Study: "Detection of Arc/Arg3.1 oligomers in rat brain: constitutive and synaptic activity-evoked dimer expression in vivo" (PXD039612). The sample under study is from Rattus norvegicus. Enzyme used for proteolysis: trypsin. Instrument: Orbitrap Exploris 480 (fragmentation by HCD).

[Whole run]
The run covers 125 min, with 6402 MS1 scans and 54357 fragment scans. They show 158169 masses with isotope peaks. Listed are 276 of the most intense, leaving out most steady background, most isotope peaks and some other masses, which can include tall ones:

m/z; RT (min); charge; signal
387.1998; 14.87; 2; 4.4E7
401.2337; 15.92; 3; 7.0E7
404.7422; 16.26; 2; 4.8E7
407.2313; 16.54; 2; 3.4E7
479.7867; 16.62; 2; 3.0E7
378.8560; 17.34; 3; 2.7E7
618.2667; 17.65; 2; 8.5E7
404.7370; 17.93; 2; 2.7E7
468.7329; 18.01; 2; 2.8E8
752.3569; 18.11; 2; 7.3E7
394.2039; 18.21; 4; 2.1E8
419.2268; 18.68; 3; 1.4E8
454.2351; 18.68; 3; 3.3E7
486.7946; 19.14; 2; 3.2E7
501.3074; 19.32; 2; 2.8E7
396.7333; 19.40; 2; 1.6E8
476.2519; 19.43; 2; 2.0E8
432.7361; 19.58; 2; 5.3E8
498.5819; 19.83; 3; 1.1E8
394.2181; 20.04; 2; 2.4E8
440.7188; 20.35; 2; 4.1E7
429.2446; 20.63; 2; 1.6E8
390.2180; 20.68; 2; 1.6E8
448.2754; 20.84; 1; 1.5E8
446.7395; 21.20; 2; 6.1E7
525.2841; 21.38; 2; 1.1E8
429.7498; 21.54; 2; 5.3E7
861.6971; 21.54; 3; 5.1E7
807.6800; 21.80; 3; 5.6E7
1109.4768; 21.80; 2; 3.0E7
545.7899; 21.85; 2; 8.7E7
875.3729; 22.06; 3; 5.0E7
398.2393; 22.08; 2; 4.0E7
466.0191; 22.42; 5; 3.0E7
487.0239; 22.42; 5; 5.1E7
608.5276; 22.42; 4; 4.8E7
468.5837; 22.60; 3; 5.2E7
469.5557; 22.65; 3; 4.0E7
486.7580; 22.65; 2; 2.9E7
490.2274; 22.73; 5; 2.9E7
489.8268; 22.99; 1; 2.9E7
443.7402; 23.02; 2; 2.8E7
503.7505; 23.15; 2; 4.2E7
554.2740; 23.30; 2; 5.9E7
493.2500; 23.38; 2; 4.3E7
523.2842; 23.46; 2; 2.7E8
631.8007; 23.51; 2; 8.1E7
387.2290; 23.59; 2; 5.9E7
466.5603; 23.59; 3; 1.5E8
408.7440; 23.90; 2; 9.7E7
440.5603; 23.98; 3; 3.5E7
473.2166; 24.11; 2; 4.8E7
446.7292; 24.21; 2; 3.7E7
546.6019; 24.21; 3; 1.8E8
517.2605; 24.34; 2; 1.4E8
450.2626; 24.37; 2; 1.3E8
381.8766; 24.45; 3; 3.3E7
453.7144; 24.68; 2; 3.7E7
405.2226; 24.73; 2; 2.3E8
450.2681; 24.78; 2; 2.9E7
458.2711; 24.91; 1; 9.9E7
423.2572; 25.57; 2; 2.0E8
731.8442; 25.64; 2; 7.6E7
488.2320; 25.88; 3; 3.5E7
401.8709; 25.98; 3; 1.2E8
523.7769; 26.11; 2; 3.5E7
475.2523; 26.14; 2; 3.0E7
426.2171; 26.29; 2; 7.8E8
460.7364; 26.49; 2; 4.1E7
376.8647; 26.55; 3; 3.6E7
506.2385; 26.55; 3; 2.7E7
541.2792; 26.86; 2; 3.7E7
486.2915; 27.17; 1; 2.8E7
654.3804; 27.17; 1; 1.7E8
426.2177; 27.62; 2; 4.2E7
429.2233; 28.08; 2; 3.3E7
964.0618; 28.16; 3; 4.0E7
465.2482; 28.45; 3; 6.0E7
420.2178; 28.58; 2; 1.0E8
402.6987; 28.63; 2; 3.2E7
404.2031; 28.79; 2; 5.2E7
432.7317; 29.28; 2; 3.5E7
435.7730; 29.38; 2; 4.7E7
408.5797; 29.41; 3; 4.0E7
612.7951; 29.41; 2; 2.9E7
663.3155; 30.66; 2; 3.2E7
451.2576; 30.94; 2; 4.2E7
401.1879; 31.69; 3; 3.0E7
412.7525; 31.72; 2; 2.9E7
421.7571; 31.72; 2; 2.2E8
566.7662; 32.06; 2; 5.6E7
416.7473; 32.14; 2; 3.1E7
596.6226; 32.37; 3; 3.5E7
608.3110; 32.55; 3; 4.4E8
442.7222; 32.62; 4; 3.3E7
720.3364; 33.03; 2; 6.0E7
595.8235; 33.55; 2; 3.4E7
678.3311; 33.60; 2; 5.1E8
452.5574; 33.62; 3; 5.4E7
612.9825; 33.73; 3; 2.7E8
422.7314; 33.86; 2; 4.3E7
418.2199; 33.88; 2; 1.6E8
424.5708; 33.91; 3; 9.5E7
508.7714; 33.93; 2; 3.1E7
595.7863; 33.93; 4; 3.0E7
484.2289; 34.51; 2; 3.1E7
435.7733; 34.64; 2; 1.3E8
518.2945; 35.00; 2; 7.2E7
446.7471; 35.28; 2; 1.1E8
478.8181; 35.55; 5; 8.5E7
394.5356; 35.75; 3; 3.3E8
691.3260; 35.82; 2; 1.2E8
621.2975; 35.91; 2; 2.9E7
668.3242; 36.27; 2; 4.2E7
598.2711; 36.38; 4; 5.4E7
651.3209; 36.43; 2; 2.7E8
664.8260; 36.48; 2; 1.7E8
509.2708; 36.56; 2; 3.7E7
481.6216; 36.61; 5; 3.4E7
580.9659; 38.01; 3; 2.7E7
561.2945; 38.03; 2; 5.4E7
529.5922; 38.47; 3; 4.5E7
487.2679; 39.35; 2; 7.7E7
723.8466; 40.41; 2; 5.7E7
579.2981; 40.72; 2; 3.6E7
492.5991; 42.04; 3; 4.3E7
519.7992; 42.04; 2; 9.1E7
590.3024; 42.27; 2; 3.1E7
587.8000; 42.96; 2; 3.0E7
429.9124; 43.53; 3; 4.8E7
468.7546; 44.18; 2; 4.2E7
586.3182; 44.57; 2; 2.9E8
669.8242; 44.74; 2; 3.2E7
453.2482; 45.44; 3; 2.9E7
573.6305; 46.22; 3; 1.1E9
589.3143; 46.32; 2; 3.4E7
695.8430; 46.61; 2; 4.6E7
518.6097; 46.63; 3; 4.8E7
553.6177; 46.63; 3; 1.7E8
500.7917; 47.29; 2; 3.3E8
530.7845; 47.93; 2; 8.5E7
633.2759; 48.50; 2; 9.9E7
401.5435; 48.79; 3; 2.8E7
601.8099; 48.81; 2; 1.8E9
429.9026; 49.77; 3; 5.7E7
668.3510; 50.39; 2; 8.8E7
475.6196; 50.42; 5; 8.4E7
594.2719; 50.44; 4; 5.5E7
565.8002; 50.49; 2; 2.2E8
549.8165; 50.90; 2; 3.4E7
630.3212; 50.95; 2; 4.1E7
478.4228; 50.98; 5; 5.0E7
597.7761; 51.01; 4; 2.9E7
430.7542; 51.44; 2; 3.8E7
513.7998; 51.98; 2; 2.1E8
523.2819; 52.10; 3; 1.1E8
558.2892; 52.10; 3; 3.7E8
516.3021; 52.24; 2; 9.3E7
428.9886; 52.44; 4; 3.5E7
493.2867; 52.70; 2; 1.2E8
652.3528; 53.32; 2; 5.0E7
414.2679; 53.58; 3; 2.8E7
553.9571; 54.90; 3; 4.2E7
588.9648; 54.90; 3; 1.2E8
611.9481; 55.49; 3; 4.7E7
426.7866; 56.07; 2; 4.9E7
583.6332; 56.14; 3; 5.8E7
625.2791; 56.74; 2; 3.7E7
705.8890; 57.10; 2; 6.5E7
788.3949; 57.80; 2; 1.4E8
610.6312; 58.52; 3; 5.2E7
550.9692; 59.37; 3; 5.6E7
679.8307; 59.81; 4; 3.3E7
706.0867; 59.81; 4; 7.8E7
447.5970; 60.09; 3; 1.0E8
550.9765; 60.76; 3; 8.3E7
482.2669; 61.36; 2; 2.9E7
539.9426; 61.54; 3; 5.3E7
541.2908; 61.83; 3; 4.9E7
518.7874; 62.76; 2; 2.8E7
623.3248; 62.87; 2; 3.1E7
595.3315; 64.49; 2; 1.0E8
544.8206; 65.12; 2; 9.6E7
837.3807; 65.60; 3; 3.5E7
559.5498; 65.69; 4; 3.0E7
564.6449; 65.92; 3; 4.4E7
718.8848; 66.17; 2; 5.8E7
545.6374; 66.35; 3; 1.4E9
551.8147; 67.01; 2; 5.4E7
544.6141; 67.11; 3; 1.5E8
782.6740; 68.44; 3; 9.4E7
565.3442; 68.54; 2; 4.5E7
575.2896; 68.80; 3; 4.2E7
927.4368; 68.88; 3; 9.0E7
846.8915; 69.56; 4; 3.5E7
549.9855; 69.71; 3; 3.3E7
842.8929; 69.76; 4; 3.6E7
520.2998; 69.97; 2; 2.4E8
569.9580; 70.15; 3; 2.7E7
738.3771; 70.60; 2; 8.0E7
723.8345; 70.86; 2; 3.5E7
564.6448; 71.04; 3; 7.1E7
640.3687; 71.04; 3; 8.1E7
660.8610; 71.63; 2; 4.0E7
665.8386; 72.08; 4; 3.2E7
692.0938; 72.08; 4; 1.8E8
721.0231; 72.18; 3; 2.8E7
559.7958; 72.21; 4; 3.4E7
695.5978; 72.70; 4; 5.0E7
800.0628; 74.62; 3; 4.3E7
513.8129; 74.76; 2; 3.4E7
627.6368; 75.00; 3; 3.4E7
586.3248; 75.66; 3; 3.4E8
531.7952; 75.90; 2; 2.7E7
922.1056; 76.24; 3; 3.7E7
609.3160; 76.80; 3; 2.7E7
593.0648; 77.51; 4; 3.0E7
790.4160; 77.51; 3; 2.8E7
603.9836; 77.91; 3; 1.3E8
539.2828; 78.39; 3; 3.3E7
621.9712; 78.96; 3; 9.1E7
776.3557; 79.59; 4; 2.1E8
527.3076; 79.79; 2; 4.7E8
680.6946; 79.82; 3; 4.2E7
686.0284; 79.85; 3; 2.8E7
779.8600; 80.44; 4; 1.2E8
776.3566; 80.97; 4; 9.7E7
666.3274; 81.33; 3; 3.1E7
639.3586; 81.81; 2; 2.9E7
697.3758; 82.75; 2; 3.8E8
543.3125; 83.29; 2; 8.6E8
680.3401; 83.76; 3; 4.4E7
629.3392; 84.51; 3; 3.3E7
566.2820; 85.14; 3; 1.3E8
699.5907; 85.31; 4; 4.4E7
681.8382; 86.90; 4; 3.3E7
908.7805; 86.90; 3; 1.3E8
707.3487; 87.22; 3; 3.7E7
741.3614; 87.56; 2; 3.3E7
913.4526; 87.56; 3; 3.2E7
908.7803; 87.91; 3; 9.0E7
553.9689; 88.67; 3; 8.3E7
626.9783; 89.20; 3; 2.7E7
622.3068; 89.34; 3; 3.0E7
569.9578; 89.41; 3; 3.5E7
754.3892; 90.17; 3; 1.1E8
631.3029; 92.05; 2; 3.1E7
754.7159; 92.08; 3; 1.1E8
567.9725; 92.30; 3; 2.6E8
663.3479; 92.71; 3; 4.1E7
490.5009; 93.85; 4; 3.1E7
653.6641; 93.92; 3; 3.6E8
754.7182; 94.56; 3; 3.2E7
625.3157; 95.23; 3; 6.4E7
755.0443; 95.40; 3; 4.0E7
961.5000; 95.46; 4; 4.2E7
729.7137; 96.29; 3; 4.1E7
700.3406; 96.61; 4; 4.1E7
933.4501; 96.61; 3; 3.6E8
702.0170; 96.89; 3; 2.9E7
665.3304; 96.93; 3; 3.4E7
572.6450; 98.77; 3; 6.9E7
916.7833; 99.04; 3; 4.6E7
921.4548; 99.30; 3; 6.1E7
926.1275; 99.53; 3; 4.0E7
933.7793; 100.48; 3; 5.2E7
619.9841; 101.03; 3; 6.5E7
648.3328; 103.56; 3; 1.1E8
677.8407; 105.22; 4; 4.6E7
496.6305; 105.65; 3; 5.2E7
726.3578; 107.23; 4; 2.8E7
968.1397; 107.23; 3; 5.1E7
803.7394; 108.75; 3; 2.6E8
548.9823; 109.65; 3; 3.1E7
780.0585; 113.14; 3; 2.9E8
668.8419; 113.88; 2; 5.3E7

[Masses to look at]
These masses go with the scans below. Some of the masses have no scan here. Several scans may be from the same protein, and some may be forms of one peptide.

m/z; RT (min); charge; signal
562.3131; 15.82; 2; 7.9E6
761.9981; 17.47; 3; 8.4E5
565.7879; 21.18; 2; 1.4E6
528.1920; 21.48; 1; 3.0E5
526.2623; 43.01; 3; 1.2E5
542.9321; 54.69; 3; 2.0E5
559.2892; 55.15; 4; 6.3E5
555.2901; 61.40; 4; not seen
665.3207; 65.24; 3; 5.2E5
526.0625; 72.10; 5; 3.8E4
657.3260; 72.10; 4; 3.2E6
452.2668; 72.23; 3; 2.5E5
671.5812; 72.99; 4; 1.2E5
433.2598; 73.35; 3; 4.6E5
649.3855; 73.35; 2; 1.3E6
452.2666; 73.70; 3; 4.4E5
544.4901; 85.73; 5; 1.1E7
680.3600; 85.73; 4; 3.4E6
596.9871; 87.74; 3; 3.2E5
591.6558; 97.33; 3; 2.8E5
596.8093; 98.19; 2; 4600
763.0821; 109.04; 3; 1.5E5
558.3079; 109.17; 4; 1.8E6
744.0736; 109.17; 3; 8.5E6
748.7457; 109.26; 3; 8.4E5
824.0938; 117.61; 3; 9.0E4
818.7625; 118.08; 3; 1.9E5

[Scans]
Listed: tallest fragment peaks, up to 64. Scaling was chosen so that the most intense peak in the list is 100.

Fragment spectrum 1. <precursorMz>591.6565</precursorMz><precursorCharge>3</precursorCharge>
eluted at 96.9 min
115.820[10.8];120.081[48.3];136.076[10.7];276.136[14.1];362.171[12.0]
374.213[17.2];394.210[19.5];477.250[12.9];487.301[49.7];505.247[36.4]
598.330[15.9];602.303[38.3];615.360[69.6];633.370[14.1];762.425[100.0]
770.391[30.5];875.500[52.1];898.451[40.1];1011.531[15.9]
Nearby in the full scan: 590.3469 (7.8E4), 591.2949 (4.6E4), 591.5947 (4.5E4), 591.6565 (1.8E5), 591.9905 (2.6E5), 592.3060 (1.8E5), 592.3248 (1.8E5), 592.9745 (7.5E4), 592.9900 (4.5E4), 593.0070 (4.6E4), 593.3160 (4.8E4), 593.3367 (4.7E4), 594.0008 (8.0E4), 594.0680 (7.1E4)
Marked peaks: 374.21: y3 +QAR, 487.30: y4 +L, 615.36: y5 +Q, 762.43: y6 +F, 875.50: y7 +L, 505.25: b4, 602.30: b5 +P, 770.39: b7 +PA, 898.45: b8 +Q, 1011.53: b9 +L, 598.33: y5-NH3, 477.25: a4, 276.14: internal-FQ, 394.21: internal-PPAQ, 120.08: imm F, 136.08: imm Y
Putative peptide: YPMIPPAQLFQLQAR 98%
Protein: BTB/POZ domain-containing protein 17 (Btbd17, A6HKJ0)

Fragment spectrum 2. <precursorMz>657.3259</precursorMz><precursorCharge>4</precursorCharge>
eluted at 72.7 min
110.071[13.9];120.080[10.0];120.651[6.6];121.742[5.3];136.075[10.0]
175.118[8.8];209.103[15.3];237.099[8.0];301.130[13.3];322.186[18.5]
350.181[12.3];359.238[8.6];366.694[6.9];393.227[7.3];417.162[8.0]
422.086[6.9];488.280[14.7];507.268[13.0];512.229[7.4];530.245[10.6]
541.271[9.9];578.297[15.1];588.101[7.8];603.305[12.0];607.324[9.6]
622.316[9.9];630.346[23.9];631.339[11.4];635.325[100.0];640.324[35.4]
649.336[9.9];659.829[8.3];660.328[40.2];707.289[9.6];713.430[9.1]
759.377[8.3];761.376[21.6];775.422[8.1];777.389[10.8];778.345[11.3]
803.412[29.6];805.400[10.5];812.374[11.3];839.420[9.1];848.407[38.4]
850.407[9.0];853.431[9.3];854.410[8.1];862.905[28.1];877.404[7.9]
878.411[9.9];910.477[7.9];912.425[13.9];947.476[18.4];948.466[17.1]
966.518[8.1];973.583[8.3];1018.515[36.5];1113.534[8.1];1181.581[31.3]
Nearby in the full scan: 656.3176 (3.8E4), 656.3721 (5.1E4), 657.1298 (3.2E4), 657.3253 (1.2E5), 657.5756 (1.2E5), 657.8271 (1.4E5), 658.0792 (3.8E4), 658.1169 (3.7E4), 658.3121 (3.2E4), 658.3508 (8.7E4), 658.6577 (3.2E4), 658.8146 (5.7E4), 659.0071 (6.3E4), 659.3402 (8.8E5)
Marked peaks: 175.12: y1 +R, 359.24: y3 +AL, 488.28: y4 +E, 603.31: y5 +D, 660.33: y6 +G, 761.38: y7 +T, 848.41: y8 +S, 947.48: y9 +V, 1018.52: y10 +A, 1181.58: y11 +Y, 659.83: y12++ +H, 862.91: y15++ +GWY, 912.43: y16++ +V, 209.10: b2 +AH, 322.19: b3 +L, 393.23: b4 +A, 507.27: b6 +GG, 578.30: b7 +A, 635.33: b8 +G, 366.69: b9++ +P, 803.41: b10 +A, 775.42: a10, 301.13: internal-YH, 110.07: imm H, 136.08: imm Y
Putative peptide: AHLAGGAGPAVGWYHYAVSTGDEALR 99%
Protein: BTB/POZ domain-containing protein 17 (Btbd17, A6HKJ0)

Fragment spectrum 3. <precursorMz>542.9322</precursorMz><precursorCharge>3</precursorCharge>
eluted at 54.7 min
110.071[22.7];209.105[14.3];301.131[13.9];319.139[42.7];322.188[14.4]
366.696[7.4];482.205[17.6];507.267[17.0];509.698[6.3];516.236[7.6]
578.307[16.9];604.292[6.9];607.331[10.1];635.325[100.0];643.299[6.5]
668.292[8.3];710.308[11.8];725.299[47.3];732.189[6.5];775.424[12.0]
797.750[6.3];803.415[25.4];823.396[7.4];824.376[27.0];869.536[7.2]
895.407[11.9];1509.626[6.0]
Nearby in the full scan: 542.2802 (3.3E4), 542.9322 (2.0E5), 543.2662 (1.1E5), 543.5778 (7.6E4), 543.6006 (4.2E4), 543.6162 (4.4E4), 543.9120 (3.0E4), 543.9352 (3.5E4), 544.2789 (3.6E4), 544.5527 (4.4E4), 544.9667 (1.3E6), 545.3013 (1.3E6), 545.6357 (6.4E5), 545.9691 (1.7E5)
Relative to scan 2, this peptide measures about 999.50 Da lighter. Recurring here: that scan's b2, b3, b6, b7, b8, b9++ and b10.
Marked peaks: 319.14: y2 +HY, 482.21: y3 +Y, 668.29: y4 +W, 725.30: y5 +G, 824.38: y6 +V, 895.41: y7 +A, 209.11: b2 +AH, 322.19: b3 +L, 507.27: b6 +AGG, 578.31: b7 +A, 635.33: b8 +G, 366.70: b9++ +P, 803.42: b10 +A, 301.13: y2-H2O, 607.33: a8, 775.42: a10, 110.07: imm H
Putative peptide: AHLAGGAGPAVGWYHY 99%
Protein: BTB/POZ domain-containing protein 17 (Btbd17, A6HKJ0)

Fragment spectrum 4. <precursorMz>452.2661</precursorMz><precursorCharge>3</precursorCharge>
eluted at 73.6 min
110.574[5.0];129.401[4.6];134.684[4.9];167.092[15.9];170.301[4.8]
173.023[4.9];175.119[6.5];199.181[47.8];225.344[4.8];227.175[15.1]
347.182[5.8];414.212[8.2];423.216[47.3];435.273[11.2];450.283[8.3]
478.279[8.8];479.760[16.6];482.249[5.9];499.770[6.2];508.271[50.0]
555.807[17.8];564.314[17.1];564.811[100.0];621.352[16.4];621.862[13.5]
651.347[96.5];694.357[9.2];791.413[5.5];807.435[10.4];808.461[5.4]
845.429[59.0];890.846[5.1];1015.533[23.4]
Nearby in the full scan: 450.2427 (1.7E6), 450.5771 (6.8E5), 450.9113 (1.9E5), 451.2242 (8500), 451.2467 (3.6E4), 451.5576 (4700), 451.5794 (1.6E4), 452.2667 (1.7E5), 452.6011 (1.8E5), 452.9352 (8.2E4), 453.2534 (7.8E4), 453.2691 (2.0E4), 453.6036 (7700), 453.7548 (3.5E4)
Marked peaks: 175.12: y1 +R, 435.27: y3 +LF, 564.31: y4 +E, 651.35: y5 +S, 845.43: y6 +H(+57.02), 423.22: y6++, 479.76: y7++ +L, 1015.53: y8 +G, 508.27: y8++, 564.81: y9++ +L, 621.35: y10++ +L, 227.18: b2 +LL, 414.21: y6-H2O++, 555.81: y9-H2O++, 199.18: a2, 478.28: internal-LGLH(+57.02)
Putative peptide: LLLGLH(+57.02)SELFR 90%
Protein: BTB/POZ domain-containing protein 17 (Btbd17, A6HKJ0)

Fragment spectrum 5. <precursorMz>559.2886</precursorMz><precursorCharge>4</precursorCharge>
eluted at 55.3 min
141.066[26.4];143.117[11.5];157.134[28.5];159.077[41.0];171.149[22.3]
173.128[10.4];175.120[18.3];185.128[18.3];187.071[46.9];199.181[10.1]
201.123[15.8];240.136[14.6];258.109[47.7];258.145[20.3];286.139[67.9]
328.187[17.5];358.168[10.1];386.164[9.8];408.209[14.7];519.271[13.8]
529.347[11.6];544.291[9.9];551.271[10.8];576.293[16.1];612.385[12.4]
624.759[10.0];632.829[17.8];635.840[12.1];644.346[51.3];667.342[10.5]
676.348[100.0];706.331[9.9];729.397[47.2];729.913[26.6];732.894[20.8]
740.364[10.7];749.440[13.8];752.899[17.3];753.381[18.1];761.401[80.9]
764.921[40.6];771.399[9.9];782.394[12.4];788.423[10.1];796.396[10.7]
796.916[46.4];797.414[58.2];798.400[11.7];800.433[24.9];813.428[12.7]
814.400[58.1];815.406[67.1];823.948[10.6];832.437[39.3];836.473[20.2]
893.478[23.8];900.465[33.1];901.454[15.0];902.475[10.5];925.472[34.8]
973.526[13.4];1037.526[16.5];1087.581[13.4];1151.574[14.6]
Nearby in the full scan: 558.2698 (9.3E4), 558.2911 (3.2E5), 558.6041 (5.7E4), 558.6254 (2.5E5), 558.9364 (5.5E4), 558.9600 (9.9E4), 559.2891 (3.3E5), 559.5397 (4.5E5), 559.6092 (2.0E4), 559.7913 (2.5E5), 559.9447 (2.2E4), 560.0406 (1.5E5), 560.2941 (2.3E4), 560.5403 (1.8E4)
Marked peaks: 175.12: y1 +R, 529.35: y4 +LLQ, 813.43: y6 +HM(+15.99), 900.47: y7 +S, 1037.53: y8 +H, 519.27: y8++, 1151.57: y9 +N, 576.29: y9++, 632.83: y10++ +I, 676.35: y11++ +S, 732.89: y12++ +I, 761.40: y13++ +G, 796.92: y14++ +A, 832.44: y15++ +A, 925.47: y17++ +GE, 187.07: b2 +AD, 286.14: b3 +V, 612.39: y5-CH4SO, 749.44: y6-CH4SO, 836.47: y7-CH4SO, 973.53: y8-CH4SO, 1087.58: y9-CH4SO, 544.29: y9-CH4SO++, 644.35: y11-CH4SO++, 667.34: y11-H2O++, 752.90: y13-NH3++, 764.92: y14-CH4SO++, 800.43: y15-CH4SO++, 159.08: a2, 258.15: a3, 173.13: internal-IS-CO, 201.12: internal-IS, 258.11: internal-GEA, 797.41: y14++ isotope
Putative peptide: ADVVGEAAGISINHSHM(+15.99)LLQR 99%
Protein: BTB/POZ domain-containing protein 17 (Btbd17, A6HKJ0)

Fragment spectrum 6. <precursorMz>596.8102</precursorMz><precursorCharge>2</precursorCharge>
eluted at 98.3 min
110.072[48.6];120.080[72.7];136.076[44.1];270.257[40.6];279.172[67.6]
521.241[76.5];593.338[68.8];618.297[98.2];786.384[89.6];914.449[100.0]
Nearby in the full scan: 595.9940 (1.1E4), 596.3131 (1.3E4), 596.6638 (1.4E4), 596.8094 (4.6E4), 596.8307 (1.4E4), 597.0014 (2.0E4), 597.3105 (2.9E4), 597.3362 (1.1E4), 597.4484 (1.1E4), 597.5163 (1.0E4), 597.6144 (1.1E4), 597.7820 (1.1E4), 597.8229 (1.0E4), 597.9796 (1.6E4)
Marked peaks: 279.17: y2 +LF, 521.24: b4, 618.30: b5 +P, 786.38: b7 +PA, 914.45: b8 +Q, 120.08: imm F, 136.08: imm Y
Putative peptide: YPM(+15.99)IPPAQLF 50%
Protein: BTB/POZ domain-containing protein 17 (Btbd17, A6HKJ0), if the peptide is right

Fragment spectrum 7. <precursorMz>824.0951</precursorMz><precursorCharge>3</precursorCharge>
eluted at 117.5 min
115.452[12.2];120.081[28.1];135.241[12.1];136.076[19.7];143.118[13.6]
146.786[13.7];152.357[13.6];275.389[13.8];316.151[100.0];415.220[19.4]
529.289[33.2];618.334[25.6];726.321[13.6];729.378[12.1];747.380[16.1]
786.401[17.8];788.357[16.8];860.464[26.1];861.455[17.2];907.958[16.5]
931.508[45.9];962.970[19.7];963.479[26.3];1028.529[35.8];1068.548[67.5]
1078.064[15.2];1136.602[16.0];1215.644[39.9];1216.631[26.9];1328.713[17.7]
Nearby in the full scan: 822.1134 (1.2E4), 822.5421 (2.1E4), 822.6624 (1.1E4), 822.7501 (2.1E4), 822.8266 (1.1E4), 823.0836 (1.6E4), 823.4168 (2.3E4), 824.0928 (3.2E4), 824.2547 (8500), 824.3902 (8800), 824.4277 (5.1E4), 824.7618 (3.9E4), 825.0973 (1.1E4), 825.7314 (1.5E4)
Marked peaks: 618.33: y5, 747.38: y6 +E, 860.46: y7 +L, 931.51: y8 +A, 1328.71: y11 +LFH, 729.38: y12++ +E, 907.96: y15++ +DEL, 1028.53: y17++ +LQ, 1078.06: y18++ +V, 316.15: b3 +SDL, 415.22: b4 +V, 529.29: y4-H2O, 963.48: y16-NH3++, 120.08: imm F
Putative peptide: SDLVLQDELELFHALEAW(+15.99)LGR 70%
Protein: BTB/POZ domain-containing protein 17 (Btbd17, A6HKJ0), if the peptide is right

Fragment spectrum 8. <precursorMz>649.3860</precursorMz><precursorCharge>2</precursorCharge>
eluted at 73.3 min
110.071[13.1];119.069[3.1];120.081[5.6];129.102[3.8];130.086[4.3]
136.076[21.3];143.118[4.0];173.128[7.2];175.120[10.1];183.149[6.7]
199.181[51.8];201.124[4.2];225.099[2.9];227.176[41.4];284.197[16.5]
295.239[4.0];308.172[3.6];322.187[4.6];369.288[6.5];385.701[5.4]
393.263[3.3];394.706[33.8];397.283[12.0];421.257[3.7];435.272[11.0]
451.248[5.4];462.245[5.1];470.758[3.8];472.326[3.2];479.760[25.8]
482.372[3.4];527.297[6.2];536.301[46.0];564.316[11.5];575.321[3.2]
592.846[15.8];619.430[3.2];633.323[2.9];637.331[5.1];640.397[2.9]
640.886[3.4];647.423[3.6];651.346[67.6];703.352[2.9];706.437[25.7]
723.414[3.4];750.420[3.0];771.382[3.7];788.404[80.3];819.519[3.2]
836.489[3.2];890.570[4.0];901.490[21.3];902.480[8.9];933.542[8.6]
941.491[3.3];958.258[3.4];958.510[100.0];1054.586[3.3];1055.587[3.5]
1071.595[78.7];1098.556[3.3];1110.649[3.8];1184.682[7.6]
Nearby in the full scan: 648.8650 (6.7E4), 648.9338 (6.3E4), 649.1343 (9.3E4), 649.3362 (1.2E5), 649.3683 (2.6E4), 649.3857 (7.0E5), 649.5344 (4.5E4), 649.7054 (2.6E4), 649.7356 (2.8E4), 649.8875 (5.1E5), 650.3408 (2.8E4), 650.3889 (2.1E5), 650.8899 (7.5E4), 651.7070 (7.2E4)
Against scan 4, the neutral mass is about 57.02 Da lighter. Shared peaks include that scan's b2, y1, y3, y4 and y5. Moved by the same mass, divided by the ion's charge: that scan's y6 to 788.40, y6++ to 394.71, y7++ to 451.25, y8 to 958.51, y8++ to 479.76.
Marked peaks: 175.12: y1 +R, 322.19: y2 +F, 435.27: y3 +L, 564.32: y4 +E, 651.35: y5 +S, 788.40: y6 +H, 394.71: y6++, 901.49: y7 +L, 451.25: y7++, 958.51: y8 +G, 479.76: y8++, 1071.60: y9 +L, 536.30: y9++, 1184.68: y10 +L, 592.85: y10++, 227.18: b2 +LL, 397.28: b4 +LG, 647.42: b6 +LH, 771.38: y6-NH3, 385.70: y6-H2O++, 941.49: y8-NH3, 470.76: y8-H2O++, 527.30: y9-H2O++, 199.18: a2, 369.29: a4, 619.43: a6, 225.10: internal-HS, 284.20: internal-LLG, 308.17: internal-GLH, 421.26: internal-LGLH, 110.07: imm H, 120.08: imm F
Putative peptide: LLLGLHSELFR 99%
Protein: BTB/POZ domain-containing protein 17 (Btbd17, A6HKJ0)

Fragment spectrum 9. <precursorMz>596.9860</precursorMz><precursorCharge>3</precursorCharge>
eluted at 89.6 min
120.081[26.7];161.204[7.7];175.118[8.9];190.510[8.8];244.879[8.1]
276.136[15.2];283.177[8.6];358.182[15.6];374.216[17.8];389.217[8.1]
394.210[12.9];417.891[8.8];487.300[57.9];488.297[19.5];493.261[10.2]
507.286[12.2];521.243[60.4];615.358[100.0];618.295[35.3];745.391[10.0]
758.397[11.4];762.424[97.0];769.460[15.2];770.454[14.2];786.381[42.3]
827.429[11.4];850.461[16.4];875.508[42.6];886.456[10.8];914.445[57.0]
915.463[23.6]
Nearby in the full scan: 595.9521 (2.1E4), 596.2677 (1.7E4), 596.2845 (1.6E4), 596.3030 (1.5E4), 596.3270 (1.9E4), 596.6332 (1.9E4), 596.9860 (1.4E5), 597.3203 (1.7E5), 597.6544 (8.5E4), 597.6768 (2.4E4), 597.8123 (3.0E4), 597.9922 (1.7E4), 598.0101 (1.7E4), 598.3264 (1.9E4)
Relative to scan 1, this peptide measures about 15.99 Da heavier. Recurring here: that scan's y3, y4, y5, y6 and y7. Shifted by that mass: scan 1's b4 to 521.24, b5 to 618.30, b7 to 786.38, b8 to 914.45.
Marked peaks: 175.12: y1 +R, 374.22: y3 +QA, 487.30: y4 +L, 615.36: y5 +Q, 762.42: y6 +F, 875.51: y7 +L, 521.24: b4, 618.30: b5 +P, 786.38: b7 +PA, 914.45: b8 +Q, 745.39: y6-NH3, 276.14: internal-FQ, 358.18: internal-PM(+15.99)I, 389.22: internal-QLF, 394.21: internal-PPAQ, 120.08: imm F
Putative peptide: YPM(+15.99)IPPAQLFQLQAR 98%
Protein: BTB/POZ domain-containing protein 17 (Btbd17, A6HKJ0)

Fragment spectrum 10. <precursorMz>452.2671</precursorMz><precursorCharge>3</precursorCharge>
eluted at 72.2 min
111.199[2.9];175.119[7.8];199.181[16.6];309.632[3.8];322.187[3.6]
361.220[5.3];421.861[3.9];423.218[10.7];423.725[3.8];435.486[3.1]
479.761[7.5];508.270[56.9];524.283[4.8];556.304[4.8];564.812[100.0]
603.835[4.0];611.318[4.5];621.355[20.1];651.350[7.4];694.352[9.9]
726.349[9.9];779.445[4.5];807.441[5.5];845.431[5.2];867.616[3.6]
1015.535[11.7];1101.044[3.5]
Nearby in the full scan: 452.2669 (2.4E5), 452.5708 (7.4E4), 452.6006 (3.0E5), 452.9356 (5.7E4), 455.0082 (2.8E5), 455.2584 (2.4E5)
Same precursor as scan 4. The peaks in common include scan 4's y5, y6, y6++, y7++, y8, y8++, y9++ and y10++.
Marked peaks: 175.12: y1 +R, 322.19: y2 +F, 651.35: y5 +SEL, 845.43: y6 +H(+57.02), 423.22: y6++, 479.76: y7++ +L, 1015.54: y8 +G, 508.27: y8++, 564.81: y9++ +L, 621.36: y10++ +L, 556.30: y9-NH3++, 199.18: a2
Putative peptide: LLLGLH(+57.02)SELFR 75%
Protein: BTB/POZ domain-containing protein 17 (Btbd17, A6HKJ0), if the peptide is right

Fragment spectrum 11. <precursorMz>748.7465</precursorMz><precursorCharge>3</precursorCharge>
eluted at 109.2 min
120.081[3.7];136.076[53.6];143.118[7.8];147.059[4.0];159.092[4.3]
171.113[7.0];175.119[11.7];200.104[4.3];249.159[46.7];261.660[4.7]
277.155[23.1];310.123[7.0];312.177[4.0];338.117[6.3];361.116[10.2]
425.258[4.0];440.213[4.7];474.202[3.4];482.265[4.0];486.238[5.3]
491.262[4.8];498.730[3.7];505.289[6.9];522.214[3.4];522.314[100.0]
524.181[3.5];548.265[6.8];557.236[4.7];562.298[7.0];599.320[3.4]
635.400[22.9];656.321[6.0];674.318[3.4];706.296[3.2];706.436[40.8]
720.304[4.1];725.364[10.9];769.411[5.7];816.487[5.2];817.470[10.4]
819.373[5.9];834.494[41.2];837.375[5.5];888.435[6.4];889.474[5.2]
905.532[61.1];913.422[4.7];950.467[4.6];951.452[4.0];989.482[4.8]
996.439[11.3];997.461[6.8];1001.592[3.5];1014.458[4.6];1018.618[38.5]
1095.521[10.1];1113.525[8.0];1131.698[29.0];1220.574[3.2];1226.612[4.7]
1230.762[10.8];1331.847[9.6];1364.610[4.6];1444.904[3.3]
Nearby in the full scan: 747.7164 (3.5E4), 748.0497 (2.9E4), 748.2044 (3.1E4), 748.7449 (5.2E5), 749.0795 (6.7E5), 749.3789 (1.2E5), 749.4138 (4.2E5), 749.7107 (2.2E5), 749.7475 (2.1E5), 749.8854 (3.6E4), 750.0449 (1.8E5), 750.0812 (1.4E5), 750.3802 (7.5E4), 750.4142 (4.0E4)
Marked peaks: 175.12: y1 +R, 312.18: y2 +H, 425.26: y3 +L, 522.31: y4 +P, 261.66: y4++, 635.40: y5 +I, 706.44: y6 +A, 834.49: y7 +Q, 905.53: y8 +A, 1018.62: y9 +L, 1131.70: y10 +L, 1230.76: y11 +V, 1444.90: y13 +LT, 277.16: b2 +YL, 440.21: b3 +Y, 1014.46: b8, 1113.53: b9 +V, 1226.61: b10 +L, 505.29: y4-NH3, 817.47: y7-NH3, 1001.59: y9-NH3, 996.44: b8-H2O, 1095.52: b9-H2O, 249.16: a2, 200.10: internal-AQ, 310.12: internal-YC(+71.04)-CO, 338.12: internal-YC(+71.04), 361.12: internal-C(+71.04)GE, 474.20: internal-C(+71.04)GEL, 524.18: internal-YC(+71.04)GE, 136.08: imm Y
Putative peptide: YLYC(+71.04)GELTVLLAQAIPLHR 70%
Protein: BTB/POZ domain-containing protein 17 (Btbd17, A6HKJ0), if the peptide is right

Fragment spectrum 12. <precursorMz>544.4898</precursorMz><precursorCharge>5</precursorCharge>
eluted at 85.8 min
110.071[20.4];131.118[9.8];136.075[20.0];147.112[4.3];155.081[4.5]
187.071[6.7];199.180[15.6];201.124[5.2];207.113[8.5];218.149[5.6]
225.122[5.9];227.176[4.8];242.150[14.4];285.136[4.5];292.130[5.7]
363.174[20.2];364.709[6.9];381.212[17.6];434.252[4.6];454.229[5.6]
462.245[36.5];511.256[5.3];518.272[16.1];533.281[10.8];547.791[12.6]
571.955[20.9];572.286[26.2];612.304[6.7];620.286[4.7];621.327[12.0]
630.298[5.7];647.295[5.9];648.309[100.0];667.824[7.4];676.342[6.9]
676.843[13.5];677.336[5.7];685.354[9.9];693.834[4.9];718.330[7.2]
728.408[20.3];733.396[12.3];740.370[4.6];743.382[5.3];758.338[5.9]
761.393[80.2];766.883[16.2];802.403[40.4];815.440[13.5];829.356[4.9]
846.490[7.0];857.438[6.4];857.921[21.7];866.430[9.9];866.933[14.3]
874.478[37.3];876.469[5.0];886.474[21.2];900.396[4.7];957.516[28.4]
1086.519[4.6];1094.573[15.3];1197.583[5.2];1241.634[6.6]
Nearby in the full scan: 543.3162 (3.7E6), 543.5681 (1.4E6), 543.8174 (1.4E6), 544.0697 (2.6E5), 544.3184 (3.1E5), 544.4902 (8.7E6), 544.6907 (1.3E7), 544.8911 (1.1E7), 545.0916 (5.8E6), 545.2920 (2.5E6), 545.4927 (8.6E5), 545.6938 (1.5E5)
Marked peaks: 147.11: y1 +K, 218.15: y2 +A, 381.21: y3 +Y, 518.27: y4 +H, 728.41: y6 +PL, 364.71: y6++, 815.44: y7 +S, 886.47: y8 +A, 957.52: y9 +A, 1094.57: y10 +H, 547.79: y10++, 1241.63: y11 +F, 621.33: y11++, 685.35: y12++ +Q, 766.88: y13++ +Y, 802.40: y14++ +A, 866.43: y15++ +Q, 363.17: b4, 462.25: b5 +V, 533.28: b6 +A, 648.31: b7 +D, 761.39: b8 +L, 874.48: b9 +L, 201.12: y2-NH3, 676.34: y12-H2O++, 676.84: y12-NH3++, 857.92: y15-NH3++, 630.30: b7-H2O, 743.38: b8-H2O, 434.25: a5, 733.40: a8, 155.08: internal-GP, 187.07: internal-AD, 199.18: internal-LL-CO, 227.18: internal-LL, 242.15: internal-LQ, 285.14: internal-FH, 292.13: internal-YQ, 454.23: internal-PAVAD, 110.07: imm H, 136.08: imm Y, 866.93: y15++ isotope
Putative peptide: HGPAVADLLLQAYQFHAASPLHYAK 99%
Protein: BTB/POZ domain-containing protein 17 (Btbd17, A6HKJ0)

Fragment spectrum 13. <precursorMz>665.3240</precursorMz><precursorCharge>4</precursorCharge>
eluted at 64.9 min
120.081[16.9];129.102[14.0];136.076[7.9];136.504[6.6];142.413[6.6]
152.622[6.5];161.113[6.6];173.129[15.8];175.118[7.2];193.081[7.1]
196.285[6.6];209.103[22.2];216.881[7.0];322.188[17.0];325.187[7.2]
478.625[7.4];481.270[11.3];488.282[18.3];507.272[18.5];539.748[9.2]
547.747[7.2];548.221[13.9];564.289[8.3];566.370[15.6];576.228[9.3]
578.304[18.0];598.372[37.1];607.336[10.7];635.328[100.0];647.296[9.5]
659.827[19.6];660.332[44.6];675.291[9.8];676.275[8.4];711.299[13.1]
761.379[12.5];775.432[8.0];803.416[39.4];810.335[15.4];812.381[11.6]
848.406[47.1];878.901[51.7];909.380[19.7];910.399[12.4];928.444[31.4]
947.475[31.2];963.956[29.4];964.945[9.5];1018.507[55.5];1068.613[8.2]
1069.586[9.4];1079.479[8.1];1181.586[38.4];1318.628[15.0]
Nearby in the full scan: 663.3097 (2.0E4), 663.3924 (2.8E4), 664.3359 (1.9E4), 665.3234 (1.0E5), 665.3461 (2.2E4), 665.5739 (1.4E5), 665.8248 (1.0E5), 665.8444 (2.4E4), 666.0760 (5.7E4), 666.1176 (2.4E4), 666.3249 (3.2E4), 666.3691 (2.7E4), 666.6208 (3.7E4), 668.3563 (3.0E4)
Against scan 2, this peptide measures about 31.99 Da heavier. The peaks in common include that scan's y4, y6, y7, y8, y9, y10, y11 and y12++. Shifted by that mass, divided by the ion's charge: that scan's y15++ to 878.90.
Marked peaks: 175.12: y1 +R, 488.28: y4 +EAL, 660.33: y6 +GD, 761.38: y7 +T, 848.41: y8 +S, 947.48: y9 +V, 1018.51: y10 +A, 1181.59: y11 +Y, 1318.63: y12 +H, 659.83: y12++, 878.90: y15++ +GW(+31.99)Y, 928.44: y16++ +V, 963.96: y17++ +A, 209.10: b2 +AH, 322.19: b3 +L, 507.27: b6 +AGG, 578.30: b7 +A, 635.33: b8 +G, 803.42: b10 +PA, 325.19: internal-GPAV, 136.08: imm Y
Putative peptide: AHLAGGAGPAVGW(+31.99)YHYAVSTGDEALR 85%
Protein: BTB/POZ domain-containing protein 17 (Btbd17, A6HKJ0)

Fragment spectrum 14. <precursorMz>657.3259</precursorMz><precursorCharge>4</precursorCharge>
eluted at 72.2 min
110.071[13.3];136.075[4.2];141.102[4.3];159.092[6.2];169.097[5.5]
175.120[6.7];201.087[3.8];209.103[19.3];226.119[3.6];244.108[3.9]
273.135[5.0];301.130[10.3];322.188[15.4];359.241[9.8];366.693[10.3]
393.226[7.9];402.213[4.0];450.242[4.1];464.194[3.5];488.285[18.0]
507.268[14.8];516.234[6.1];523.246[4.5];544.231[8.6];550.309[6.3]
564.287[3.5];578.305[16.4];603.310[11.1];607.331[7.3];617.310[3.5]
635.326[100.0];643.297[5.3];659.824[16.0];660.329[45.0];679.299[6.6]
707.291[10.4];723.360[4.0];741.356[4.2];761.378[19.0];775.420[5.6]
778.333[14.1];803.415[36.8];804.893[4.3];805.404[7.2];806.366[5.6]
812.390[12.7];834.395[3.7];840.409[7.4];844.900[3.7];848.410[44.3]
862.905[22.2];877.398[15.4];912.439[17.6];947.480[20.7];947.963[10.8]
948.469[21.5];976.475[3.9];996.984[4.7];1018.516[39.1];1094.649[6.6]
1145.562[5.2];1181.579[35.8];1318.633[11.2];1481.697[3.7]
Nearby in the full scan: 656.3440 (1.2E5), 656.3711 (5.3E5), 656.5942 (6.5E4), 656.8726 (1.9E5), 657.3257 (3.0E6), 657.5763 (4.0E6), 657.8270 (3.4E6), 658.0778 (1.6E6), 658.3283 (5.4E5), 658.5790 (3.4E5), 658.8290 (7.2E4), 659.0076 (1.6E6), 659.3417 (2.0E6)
Same precursor as scan 2. The peaks in common include scan 2's y7, y8, y9, y10, y11, y12++, y15++ and y16++.
Marked peaks: 175.12: y1 +R, 359.24: y3 +AL, 488.29: y4 +E, 603.31: y5 +D, 660.33: y6 +G, 761.38: y7 +T, 848.41: y8 +S, 947.48: y9 +V, 1018.52: y10 +A, 1181.58: y11 +Y, 1318.63: y12 +H, 659.82: y12++, 1481.70: y13 +Y, 741.36: y13++, 834.40: y14++ +W, 862.91: y15++ +G, 912.44: y16++ +V, 947.96: y17++ +A, 209.10: b2 +AH, 322.19: b3 +L, 393.23: b4 +A, 450.24: b5 +G, 507.27: b6 +G, 578.31: b7 +A, 635.33: b8 +G, 366.69: b9++ +P, 803.42: b10 +A, 402.21: b10++, 723.36: b15++, 804.89: b16++ +Y, 840.41: b17++ +A, 617.31: b8-H2O, 564.29: b13-H2O++, 550.31: a7, 607.33: a8, 775.42: a10, 141.10: internal-PA-CO, 169.10: internal-PA, 201.09: internal-EA, 226.12: internal-AGP, 244.11: internal-GW, 273.14: internal-YH-CO, 301.13: internal-YH, 464.19: internal-YHY, 544.23: internal-GWYH, 110.07: imm H, 136.08: imm Y, 159.09: imm W, 948.47: y17++ isotope
Putative peptide: AHLAGGAGPAVGWYHYAVSTGDEALR 99%
Protein: BTB/POZ domain-containing protein 17 (Btbd17, A6HKJ0)

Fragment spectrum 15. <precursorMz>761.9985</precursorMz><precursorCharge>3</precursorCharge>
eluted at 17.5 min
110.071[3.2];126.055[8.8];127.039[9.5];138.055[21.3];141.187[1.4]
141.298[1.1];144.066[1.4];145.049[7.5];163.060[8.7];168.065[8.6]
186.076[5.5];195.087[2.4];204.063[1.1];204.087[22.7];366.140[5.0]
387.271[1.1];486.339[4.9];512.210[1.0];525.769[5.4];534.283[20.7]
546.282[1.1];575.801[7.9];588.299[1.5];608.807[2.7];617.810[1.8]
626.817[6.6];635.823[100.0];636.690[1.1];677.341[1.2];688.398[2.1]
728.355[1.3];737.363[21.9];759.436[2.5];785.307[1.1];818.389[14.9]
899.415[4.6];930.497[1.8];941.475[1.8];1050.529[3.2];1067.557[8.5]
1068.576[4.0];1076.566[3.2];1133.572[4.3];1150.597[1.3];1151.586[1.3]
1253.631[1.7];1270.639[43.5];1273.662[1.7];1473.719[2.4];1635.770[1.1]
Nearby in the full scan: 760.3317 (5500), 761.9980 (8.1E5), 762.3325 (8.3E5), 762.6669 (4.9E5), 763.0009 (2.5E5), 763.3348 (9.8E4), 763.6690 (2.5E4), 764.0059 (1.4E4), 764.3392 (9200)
Marked peaks: 387.27: y3 +VLR, 486.34: y4 +V, 688.40: y6 +SD, 759.44: y7 +A, 930.50: y9 +GN, 195.09: b2 +HG, 138.06: oxonium HexNAc fragment, 144.07: oxonium HexNAc fragment, 168.07: oxonium HexNAc-2H2O, 186.08: oxonium HexNAc-H2O, 204.09: oxonium HexNAc, 366.14: oxonium HexHexNAc, 534.28: Y0++, 635.82: Y1++, 737.36: Y2++, 818.39: Y3++, 899.42: Y4++, 1067.56: Y0, 1270.64: Y1, 1473.72: Y2, 1635.77: Y3, 110.07: imm H
Putative peptide: HGN(+1216.42)ASDVVLR 90%
Protein: BTB/POZ domain-containing protein 17 (Btbd17, A6HKJ0)

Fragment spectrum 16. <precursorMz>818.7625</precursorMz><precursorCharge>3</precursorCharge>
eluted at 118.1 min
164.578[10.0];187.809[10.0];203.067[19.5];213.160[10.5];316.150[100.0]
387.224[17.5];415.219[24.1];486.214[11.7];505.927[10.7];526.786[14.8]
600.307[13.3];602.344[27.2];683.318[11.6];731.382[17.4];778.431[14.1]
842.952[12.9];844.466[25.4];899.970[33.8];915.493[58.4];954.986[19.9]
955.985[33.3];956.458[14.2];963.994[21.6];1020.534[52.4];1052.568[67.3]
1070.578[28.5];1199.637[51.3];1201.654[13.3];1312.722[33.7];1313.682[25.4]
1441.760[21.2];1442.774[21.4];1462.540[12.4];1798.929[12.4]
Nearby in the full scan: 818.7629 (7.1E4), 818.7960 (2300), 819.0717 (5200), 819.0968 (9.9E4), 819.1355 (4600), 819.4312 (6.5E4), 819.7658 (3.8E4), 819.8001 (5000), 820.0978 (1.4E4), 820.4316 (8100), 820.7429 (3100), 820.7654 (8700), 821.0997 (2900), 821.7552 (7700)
Marked peaks: 602.34: y5, 731.38: y6 +E, 844.47: y7 +L, 915.49: y8 +A, 1052.57: y9 +H, 526.79: y9++, 1199.64: y10 +F, 1312.72: y11 +L, 1441.76: y12 +E, 1798.93: y15 +DEL, 899.97: y15++, 963.99: y16++ +Q, 1020.53: y17++ +L, 203.07: b2 +SD, 316.15: b3 +L, 415.22: b4 +V, 954.99: y16-H2O++, 387.22: a4, 213.16: internal-LV, 1442.77: y12 isotope
Putative peptide: SDLVLQDELELFHALEAWLGR 99%
Protein: BTB/POZ domain-containing protein 17 (Btbd17, A6HKJ0)

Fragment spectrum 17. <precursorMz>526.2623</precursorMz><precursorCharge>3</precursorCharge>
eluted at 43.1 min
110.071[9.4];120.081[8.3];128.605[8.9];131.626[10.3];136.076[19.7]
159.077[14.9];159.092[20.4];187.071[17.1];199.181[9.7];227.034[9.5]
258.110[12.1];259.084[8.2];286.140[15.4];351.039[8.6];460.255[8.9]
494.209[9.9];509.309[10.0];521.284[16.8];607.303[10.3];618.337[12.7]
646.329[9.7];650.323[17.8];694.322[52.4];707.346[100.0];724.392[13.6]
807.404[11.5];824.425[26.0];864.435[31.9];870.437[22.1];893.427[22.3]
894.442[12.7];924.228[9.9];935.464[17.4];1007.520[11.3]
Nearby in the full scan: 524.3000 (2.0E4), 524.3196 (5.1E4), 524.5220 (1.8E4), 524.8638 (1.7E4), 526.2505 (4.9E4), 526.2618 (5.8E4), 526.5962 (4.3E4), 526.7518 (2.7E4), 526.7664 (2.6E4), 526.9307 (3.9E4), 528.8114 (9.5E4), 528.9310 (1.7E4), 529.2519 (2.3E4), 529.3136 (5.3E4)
Against scan 5, the neutral mass is about 657.36 Da lighter. The peaks in common include scan 5's b2 and b3. Moved by the same mass: that scan's y9 to 494.21 (y4 here).
Marked peaks: 494.21: y4, 607.30: y5 +I, 694.32: y6 +S, 807.40: y7 +I, 864.44: y8 +G, 935.46: y9 +A, 646.33: y13++, 187.07: b2 +AD, 286.14: b3 +V, 159.08: a2, 258.11: internal-GEA, 110.07: imm H
Putative peptide: ADVVGEAAGISINHSH 99%
Protein: BTB/POZ domain-containing protein 17 (Btbd17, A6HKJ0)

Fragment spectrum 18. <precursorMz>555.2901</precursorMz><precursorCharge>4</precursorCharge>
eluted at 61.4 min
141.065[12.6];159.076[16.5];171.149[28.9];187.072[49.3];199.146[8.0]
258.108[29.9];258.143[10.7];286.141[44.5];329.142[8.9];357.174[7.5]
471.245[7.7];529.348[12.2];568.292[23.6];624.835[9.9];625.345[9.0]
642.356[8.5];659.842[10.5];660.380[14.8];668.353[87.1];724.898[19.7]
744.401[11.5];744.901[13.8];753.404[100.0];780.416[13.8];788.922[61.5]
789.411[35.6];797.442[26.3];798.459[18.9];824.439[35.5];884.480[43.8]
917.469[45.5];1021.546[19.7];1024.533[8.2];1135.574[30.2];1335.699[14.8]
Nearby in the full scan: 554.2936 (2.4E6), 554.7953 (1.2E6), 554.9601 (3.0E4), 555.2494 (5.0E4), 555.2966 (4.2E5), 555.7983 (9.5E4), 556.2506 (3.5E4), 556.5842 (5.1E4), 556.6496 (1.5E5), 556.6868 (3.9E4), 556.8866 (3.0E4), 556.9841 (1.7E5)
Against scan 5, this peptide measures about 15.99 Da lighter. Recurring here: scan 5's b2, b3 and y4. Moved by the same mass, divided by the ion's charge: that scan's y6 to 797.44, y7 to 884.48, y8 to 1021.55, y9 to 1135.57, y9++ to 568.29.
Marked peaks: 529.35: y4, 660.38: y5 +M, 797.44: y6 +H, 884.48: y7 +S, 1021.55: y8 +H, 1135.57: y9 +N, 568.29: y9++, 624.84: y10++ +I, 1335.70: y11 +S, 668.35: y11++, 724.90: y12++ +I, 753.40: y13++ +G, 788.92: y14++ +A, 824.44: y15++ +A, 917.47: y17++ +GE, 187.07: b2 +AD, 286.14: b3 +V, 780.42: y6-NH3, 659.84: y11-NH3++, 744.40: y13-H2O++, 744.90: y13-NH3++, 159.08: a2, 258.14: a3, 171.15: internal-VV-CO, 199.15: internal-VV, 258.11: internal-GEA
Putative peptide: ADVVGEAAGISINHSHMLLQR 99%
Protein: BTB/POZ domain-containing protein 17 (Btbd17, A6HKJ0)

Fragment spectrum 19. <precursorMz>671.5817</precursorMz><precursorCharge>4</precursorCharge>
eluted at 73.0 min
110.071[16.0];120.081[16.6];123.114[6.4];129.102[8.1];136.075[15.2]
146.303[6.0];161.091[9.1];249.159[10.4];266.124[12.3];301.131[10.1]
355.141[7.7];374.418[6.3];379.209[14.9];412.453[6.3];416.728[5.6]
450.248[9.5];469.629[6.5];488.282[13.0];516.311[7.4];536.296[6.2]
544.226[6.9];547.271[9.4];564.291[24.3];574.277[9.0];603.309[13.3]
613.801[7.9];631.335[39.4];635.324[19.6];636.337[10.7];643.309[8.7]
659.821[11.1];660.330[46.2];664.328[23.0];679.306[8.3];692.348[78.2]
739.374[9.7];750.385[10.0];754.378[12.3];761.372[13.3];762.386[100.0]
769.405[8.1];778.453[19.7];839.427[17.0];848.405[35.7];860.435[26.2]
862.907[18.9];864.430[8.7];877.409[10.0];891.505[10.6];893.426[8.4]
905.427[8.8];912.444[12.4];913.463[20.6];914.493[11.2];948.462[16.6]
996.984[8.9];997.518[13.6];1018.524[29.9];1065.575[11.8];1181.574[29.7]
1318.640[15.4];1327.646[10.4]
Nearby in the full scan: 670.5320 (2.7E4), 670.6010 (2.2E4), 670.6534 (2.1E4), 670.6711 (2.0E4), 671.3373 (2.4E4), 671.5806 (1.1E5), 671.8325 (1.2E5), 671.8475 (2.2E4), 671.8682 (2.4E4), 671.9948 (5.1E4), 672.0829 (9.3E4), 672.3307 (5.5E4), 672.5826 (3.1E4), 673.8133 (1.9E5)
Against scan 2, this peptide measures about 57.02 Da heavier. The peaks in common include that scan's y6, y7, y8, y10, y11, y12++, y15++ and y16++. Moved by the same mass: that scan's b2 to 266.12, b3 to 379.21, b4 to 450.25, b6 to 564.29, b7 to 635.32.
Marked peaks: 488.28: y4, 603.31: y5 +D, 660.33: y6 +G, 761.37: y7 +T, 848.41: y8 +S, 1018.52: y10 +AV, 1181.57: y11 +Y, 1318.64: y12 +H, 659.82: y12++, 862.91: y15++ +GWY, 912.44: y16++ +V, 266.12: b2 +(+57.02)-AH, 379.21: b3 +L, 450.25: b4 +A, 564.29: b6 +GG, 635.32: b7 +A, 692.35: b8 +G, 860.44: b10 +PA, 643.31: y6-NH3, 536.30: a6, 301.13: internal-YH, 544.23: internal-GWYH, 110.07: imm H, 136.08: imm Y
Putative peptide: (+57.02)-AHLAGGAGPAVGWYHYAVSTGDEALR 65%; alternatively AH(+57.02)LAGGAGPAVGWYHYAVSTGDEALR 10%
The doubt is over which residue is modified.
Protein: BTB/POZ domain-containing protein 17 (Btbd17, A6HKJ0), if the peptide is right

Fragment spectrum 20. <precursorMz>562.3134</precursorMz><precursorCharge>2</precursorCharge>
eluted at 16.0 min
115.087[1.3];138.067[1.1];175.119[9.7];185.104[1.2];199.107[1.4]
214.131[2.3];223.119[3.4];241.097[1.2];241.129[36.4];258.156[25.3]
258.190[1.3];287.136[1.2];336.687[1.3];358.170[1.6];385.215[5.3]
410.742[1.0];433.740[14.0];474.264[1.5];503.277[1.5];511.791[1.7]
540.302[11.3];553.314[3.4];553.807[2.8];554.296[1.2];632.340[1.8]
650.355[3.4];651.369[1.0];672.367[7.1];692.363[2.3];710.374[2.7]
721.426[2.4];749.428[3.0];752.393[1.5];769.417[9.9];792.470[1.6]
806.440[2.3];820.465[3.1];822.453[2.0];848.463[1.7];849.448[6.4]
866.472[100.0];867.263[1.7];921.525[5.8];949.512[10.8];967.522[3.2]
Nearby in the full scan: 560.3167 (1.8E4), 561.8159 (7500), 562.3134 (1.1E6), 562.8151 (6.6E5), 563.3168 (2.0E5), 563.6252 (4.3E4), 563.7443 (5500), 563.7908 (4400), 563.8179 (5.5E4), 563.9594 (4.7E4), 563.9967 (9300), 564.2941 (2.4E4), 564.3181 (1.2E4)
Marked peaks: 175.12: y1 +R, 474.26: y4 +VAE, 672.37: y6 +PT, 336.69: y6++, 769.42: y7 +P, 385.22: y7++, 866.47: y8 +P, 433.74: y8++, 511.79: y9++ +R, 258.16: b2 +TR, 650.36: b6, 749.43: b7 +V, 820.47: b8 +A, 410.74: b8++, 949.51: b9 +E, 287.14: y2-NH3, 358.17: y3-NH3, 752.39: y7-NH3, 848.46: y8-H2O, 849.45: y8-NH3, 503.28: y9-NH3++, 241.13: b2-NH3, 792.47: a8, 553.31: parent-H2O++, 553.81: parent-NH3++, 199.11: internal-PT
Putative peptide: TRPPPTVAER 99%
Protein: BTB/POZ domain-containing protein 17 (Btbd17, A6HKJ0)

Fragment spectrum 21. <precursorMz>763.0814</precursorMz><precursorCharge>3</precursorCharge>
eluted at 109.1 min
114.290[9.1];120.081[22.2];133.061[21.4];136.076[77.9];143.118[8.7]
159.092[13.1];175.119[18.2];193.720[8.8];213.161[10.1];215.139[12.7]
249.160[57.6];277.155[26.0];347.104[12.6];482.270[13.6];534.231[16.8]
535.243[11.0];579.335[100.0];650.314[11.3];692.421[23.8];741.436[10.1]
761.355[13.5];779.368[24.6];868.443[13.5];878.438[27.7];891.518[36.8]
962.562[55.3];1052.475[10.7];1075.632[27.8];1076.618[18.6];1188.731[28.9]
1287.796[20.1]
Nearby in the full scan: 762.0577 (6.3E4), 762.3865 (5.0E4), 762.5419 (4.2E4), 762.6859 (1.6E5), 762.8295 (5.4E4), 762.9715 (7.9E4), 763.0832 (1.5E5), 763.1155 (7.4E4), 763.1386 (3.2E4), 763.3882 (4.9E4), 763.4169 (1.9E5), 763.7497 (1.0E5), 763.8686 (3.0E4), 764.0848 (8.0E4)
Marked peaks: 175.12: y1 +R, 579.34: y4 +PLH(+57.02), 692.42: y5 +I, 891.52: y7 +QA, 962.56: y8 +A, 1075.63: y9 +L, 1188.73: y10 +L, 1287.80: y11 +V, 277.16: b2 +YL, 249.16: a2, 213.16: internal-VL, 215.14: internal-LT, 347.10: internal-C(+57.02)GE, 136.08: imm Y
Putative peptide: YLYC(+57.02)GELTVLLAQAIPLH(+57.02)R 70%
Protein: BTB/POZ domain-containing protein 17 (Btbd17, A6HKJ0), if the peptide is right

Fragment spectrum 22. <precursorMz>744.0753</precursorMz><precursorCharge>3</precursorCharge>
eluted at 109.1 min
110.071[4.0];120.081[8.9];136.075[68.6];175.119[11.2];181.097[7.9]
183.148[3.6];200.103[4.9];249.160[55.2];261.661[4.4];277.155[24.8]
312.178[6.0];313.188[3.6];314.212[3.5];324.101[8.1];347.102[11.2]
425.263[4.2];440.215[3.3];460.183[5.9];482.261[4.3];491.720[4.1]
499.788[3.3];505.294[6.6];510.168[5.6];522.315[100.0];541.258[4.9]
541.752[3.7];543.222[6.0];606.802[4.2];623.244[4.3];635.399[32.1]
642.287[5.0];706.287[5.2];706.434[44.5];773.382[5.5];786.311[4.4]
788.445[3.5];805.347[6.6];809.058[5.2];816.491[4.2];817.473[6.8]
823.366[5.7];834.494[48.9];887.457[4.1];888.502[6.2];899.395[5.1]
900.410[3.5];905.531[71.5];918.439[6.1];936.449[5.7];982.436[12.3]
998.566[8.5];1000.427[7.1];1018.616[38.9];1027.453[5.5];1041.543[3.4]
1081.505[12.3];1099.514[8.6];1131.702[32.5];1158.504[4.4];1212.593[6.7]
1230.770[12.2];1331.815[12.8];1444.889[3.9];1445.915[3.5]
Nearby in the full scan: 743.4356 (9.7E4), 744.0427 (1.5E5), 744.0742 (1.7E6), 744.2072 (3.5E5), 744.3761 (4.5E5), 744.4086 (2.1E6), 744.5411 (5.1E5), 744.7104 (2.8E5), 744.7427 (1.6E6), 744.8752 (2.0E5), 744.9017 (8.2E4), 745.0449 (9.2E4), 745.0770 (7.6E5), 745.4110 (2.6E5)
Marked peaks: 175.12: y1 +R, 312.18: y2 +H, 425.26: y3 +L, 522.32: y4 +P, 261.66: y4++, 635.40: y5 +I, 706.43: y6 +A, 834.49: y7 +Q, 905.53: y8 +A, 1018.62: y9 +L, 1131.70: y10 +L, 1230.77: y11 +V, 1331.82: y12 +T, 1444.89: y13 +L, 277.16: b2 +YL, 440.22: b3 +Y, 786.31: b6 +C(+57.02)GE, 899.40: b7 +L, 1099.51: b9 +TV, 1212.59: b10 +L, 505.29: y4-NH3, 817.47: y7-NH3, 888.50: y8-NH3, 982.44: b8-H2O, 1081.51: b9-H2O, 249.16: a2, 200.10: internal-AQ, 313.19: internal-LAQ, 324.10: internal-YC(+57.02), 347.10: internal-C(+57.02)GE, 460.18: internal-C(+57.02)GEL, 510.17: internal-YC(+57.02)GE, 110.07: imm H, 136.08: imm Y
Putative peptide: YLYC(+57.02)GELTVLLAQAIPLHR 99%
Protein: BTB/POZ domain-containing protein 17 (Btbd17, A6HKJ0)

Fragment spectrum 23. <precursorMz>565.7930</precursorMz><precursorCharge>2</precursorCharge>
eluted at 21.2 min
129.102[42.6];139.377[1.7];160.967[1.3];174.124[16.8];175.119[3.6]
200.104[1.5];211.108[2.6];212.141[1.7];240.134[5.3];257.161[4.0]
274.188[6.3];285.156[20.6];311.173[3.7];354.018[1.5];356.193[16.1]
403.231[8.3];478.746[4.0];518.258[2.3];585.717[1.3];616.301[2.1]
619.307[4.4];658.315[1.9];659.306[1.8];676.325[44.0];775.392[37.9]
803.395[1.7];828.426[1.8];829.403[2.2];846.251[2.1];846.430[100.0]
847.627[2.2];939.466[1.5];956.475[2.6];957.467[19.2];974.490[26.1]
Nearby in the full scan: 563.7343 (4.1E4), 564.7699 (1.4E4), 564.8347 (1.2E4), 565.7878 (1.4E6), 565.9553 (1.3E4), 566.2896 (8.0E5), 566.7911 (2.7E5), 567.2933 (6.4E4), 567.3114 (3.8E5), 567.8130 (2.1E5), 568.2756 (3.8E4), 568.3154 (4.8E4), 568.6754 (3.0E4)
Marked peaks: 175.12: y1 +R, 274.19: y2 +V, 403.23: y3 +E, 518.26: y4 +D, 619.31: y5 +T, 676.33: y6 +G, 775.39: y7 +V, 846.43: y8 +A, 974.49: y9 +Q, 285.16: b2 +(+57.02)-VQ, 356.19: b3 +A, 956.48: b9, 658.32: y6-H2O, 659.31: y6-NH3, 828.43: y8-H2O, 829.40: y8-NH3, 957.47: y9-NH3, 478.75: y9-H2O++, 129.10: a1, 257.16: a2, 200.10: internal-QA
Putative peptide: (+57.02)-VQAVGTDEVR 85%
Protein: BTB/POZ domain-containing protein 17 (Btbd17, A6HKJ0)

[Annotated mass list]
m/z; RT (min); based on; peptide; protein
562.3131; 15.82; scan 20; TRPPPTVAER; Btbd17
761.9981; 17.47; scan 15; HGN(+1216.42)ASDVVLR; Btbd17
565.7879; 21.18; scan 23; (+57.02)-VQAVGTDEVR; Btbd17
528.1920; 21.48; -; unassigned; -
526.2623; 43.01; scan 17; ADVVGEAAGISINHSH; Btbd17
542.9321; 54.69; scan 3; AHLAGGAGPAVGWYHY; Btbd17
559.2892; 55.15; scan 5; ADVVGEAAGISINHSHM(+15.99)LLQR; Btbd17
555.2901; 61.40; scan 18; ADVVGEAAGISINHSHMLLQR; Btbd17
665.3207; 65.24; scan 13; AHLAGGAGPAVGW(+31.99)YHYAVSTGDEALR; Btbd17
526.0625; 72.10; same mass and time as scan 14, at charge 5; AHLAGGAGPAVGWYHYAVSTGDEALR; Btbd17
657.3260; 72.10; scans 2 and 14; AHLAGGAGPAVGWYHYAVSTGDEALR; Btbd17
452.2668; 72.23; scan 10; LLLGLH(+57.02)SELFR (uncertain); Btbd17, if the peptide is right
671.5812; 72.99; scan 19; (+57.02)-AHLAGGAGPAVGWYHYAVSTGDEALR (uncertain); Btbd17, if the peptide is right
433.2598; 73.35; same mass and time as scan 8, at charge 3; LLLGLHSELFR; Btbd17
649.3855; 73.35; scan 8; LLLGLHSELFR; Btbd17
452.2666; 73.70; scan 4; LLLGLH(+57.02)SELFR; Btbd17
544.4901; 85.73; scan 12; HGPAVADLLLQAYQFHAASPLHYAK; Btbd17
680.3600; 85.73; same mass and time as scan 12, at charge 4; HGPAVADLLLQAYQFHAASPLHYAK; Btbd17
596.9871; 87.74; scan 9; YPM(+15.99)IPPAQLFQLQAR; Btbd17
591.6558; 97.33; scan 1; YPMIPPAQLFQLQAR; Btbd17
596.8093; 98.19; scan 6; YPM(+15.99)IPPAQLF (uncertain); Btbd17, if the peptide is right
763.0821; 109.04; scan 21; YLYC(+57.02)GELTVLLAQAIPLH(+57.02)R (uncertain); Btbd17, if the peptide is right
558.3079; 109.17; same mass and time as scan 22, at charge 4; YLYC(+57.02)GELTVLLAQAIPLHR; Btbd17
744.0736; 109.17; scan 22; YLYC(+57.02)GELTVLLAQAIPLHR; Btbd17
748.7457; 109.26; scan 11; YLYC(+71.04)GELTVLLAQAIPLHR (uncertain); Btbd17, if the peptide is right
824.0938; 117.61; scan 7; SDLVLQDELELFHALEAW(+15.99)LGR (uncertain); Btbd17, if the peptide is right
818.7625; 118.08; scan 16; SDLVLQDELELFHALEAWLGR; Btbd17

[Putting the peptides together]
- Scans 1, 2, 3, 4, 5, 8, 9, 12, 13, 14, 15, 16, 17, 18, 20, 22 and 23: 12 peptides of BTB/POZ domain-containing protein 17 (Btbd17, A6HKJ0). These scans cover residues 61-81, 88-107, 114-124, 151-169, 189-214, 249-279, 286-300 and 307-331 of its 507 residues. Scans 6, 7, 10, 11, 19 and 21 may belong here too.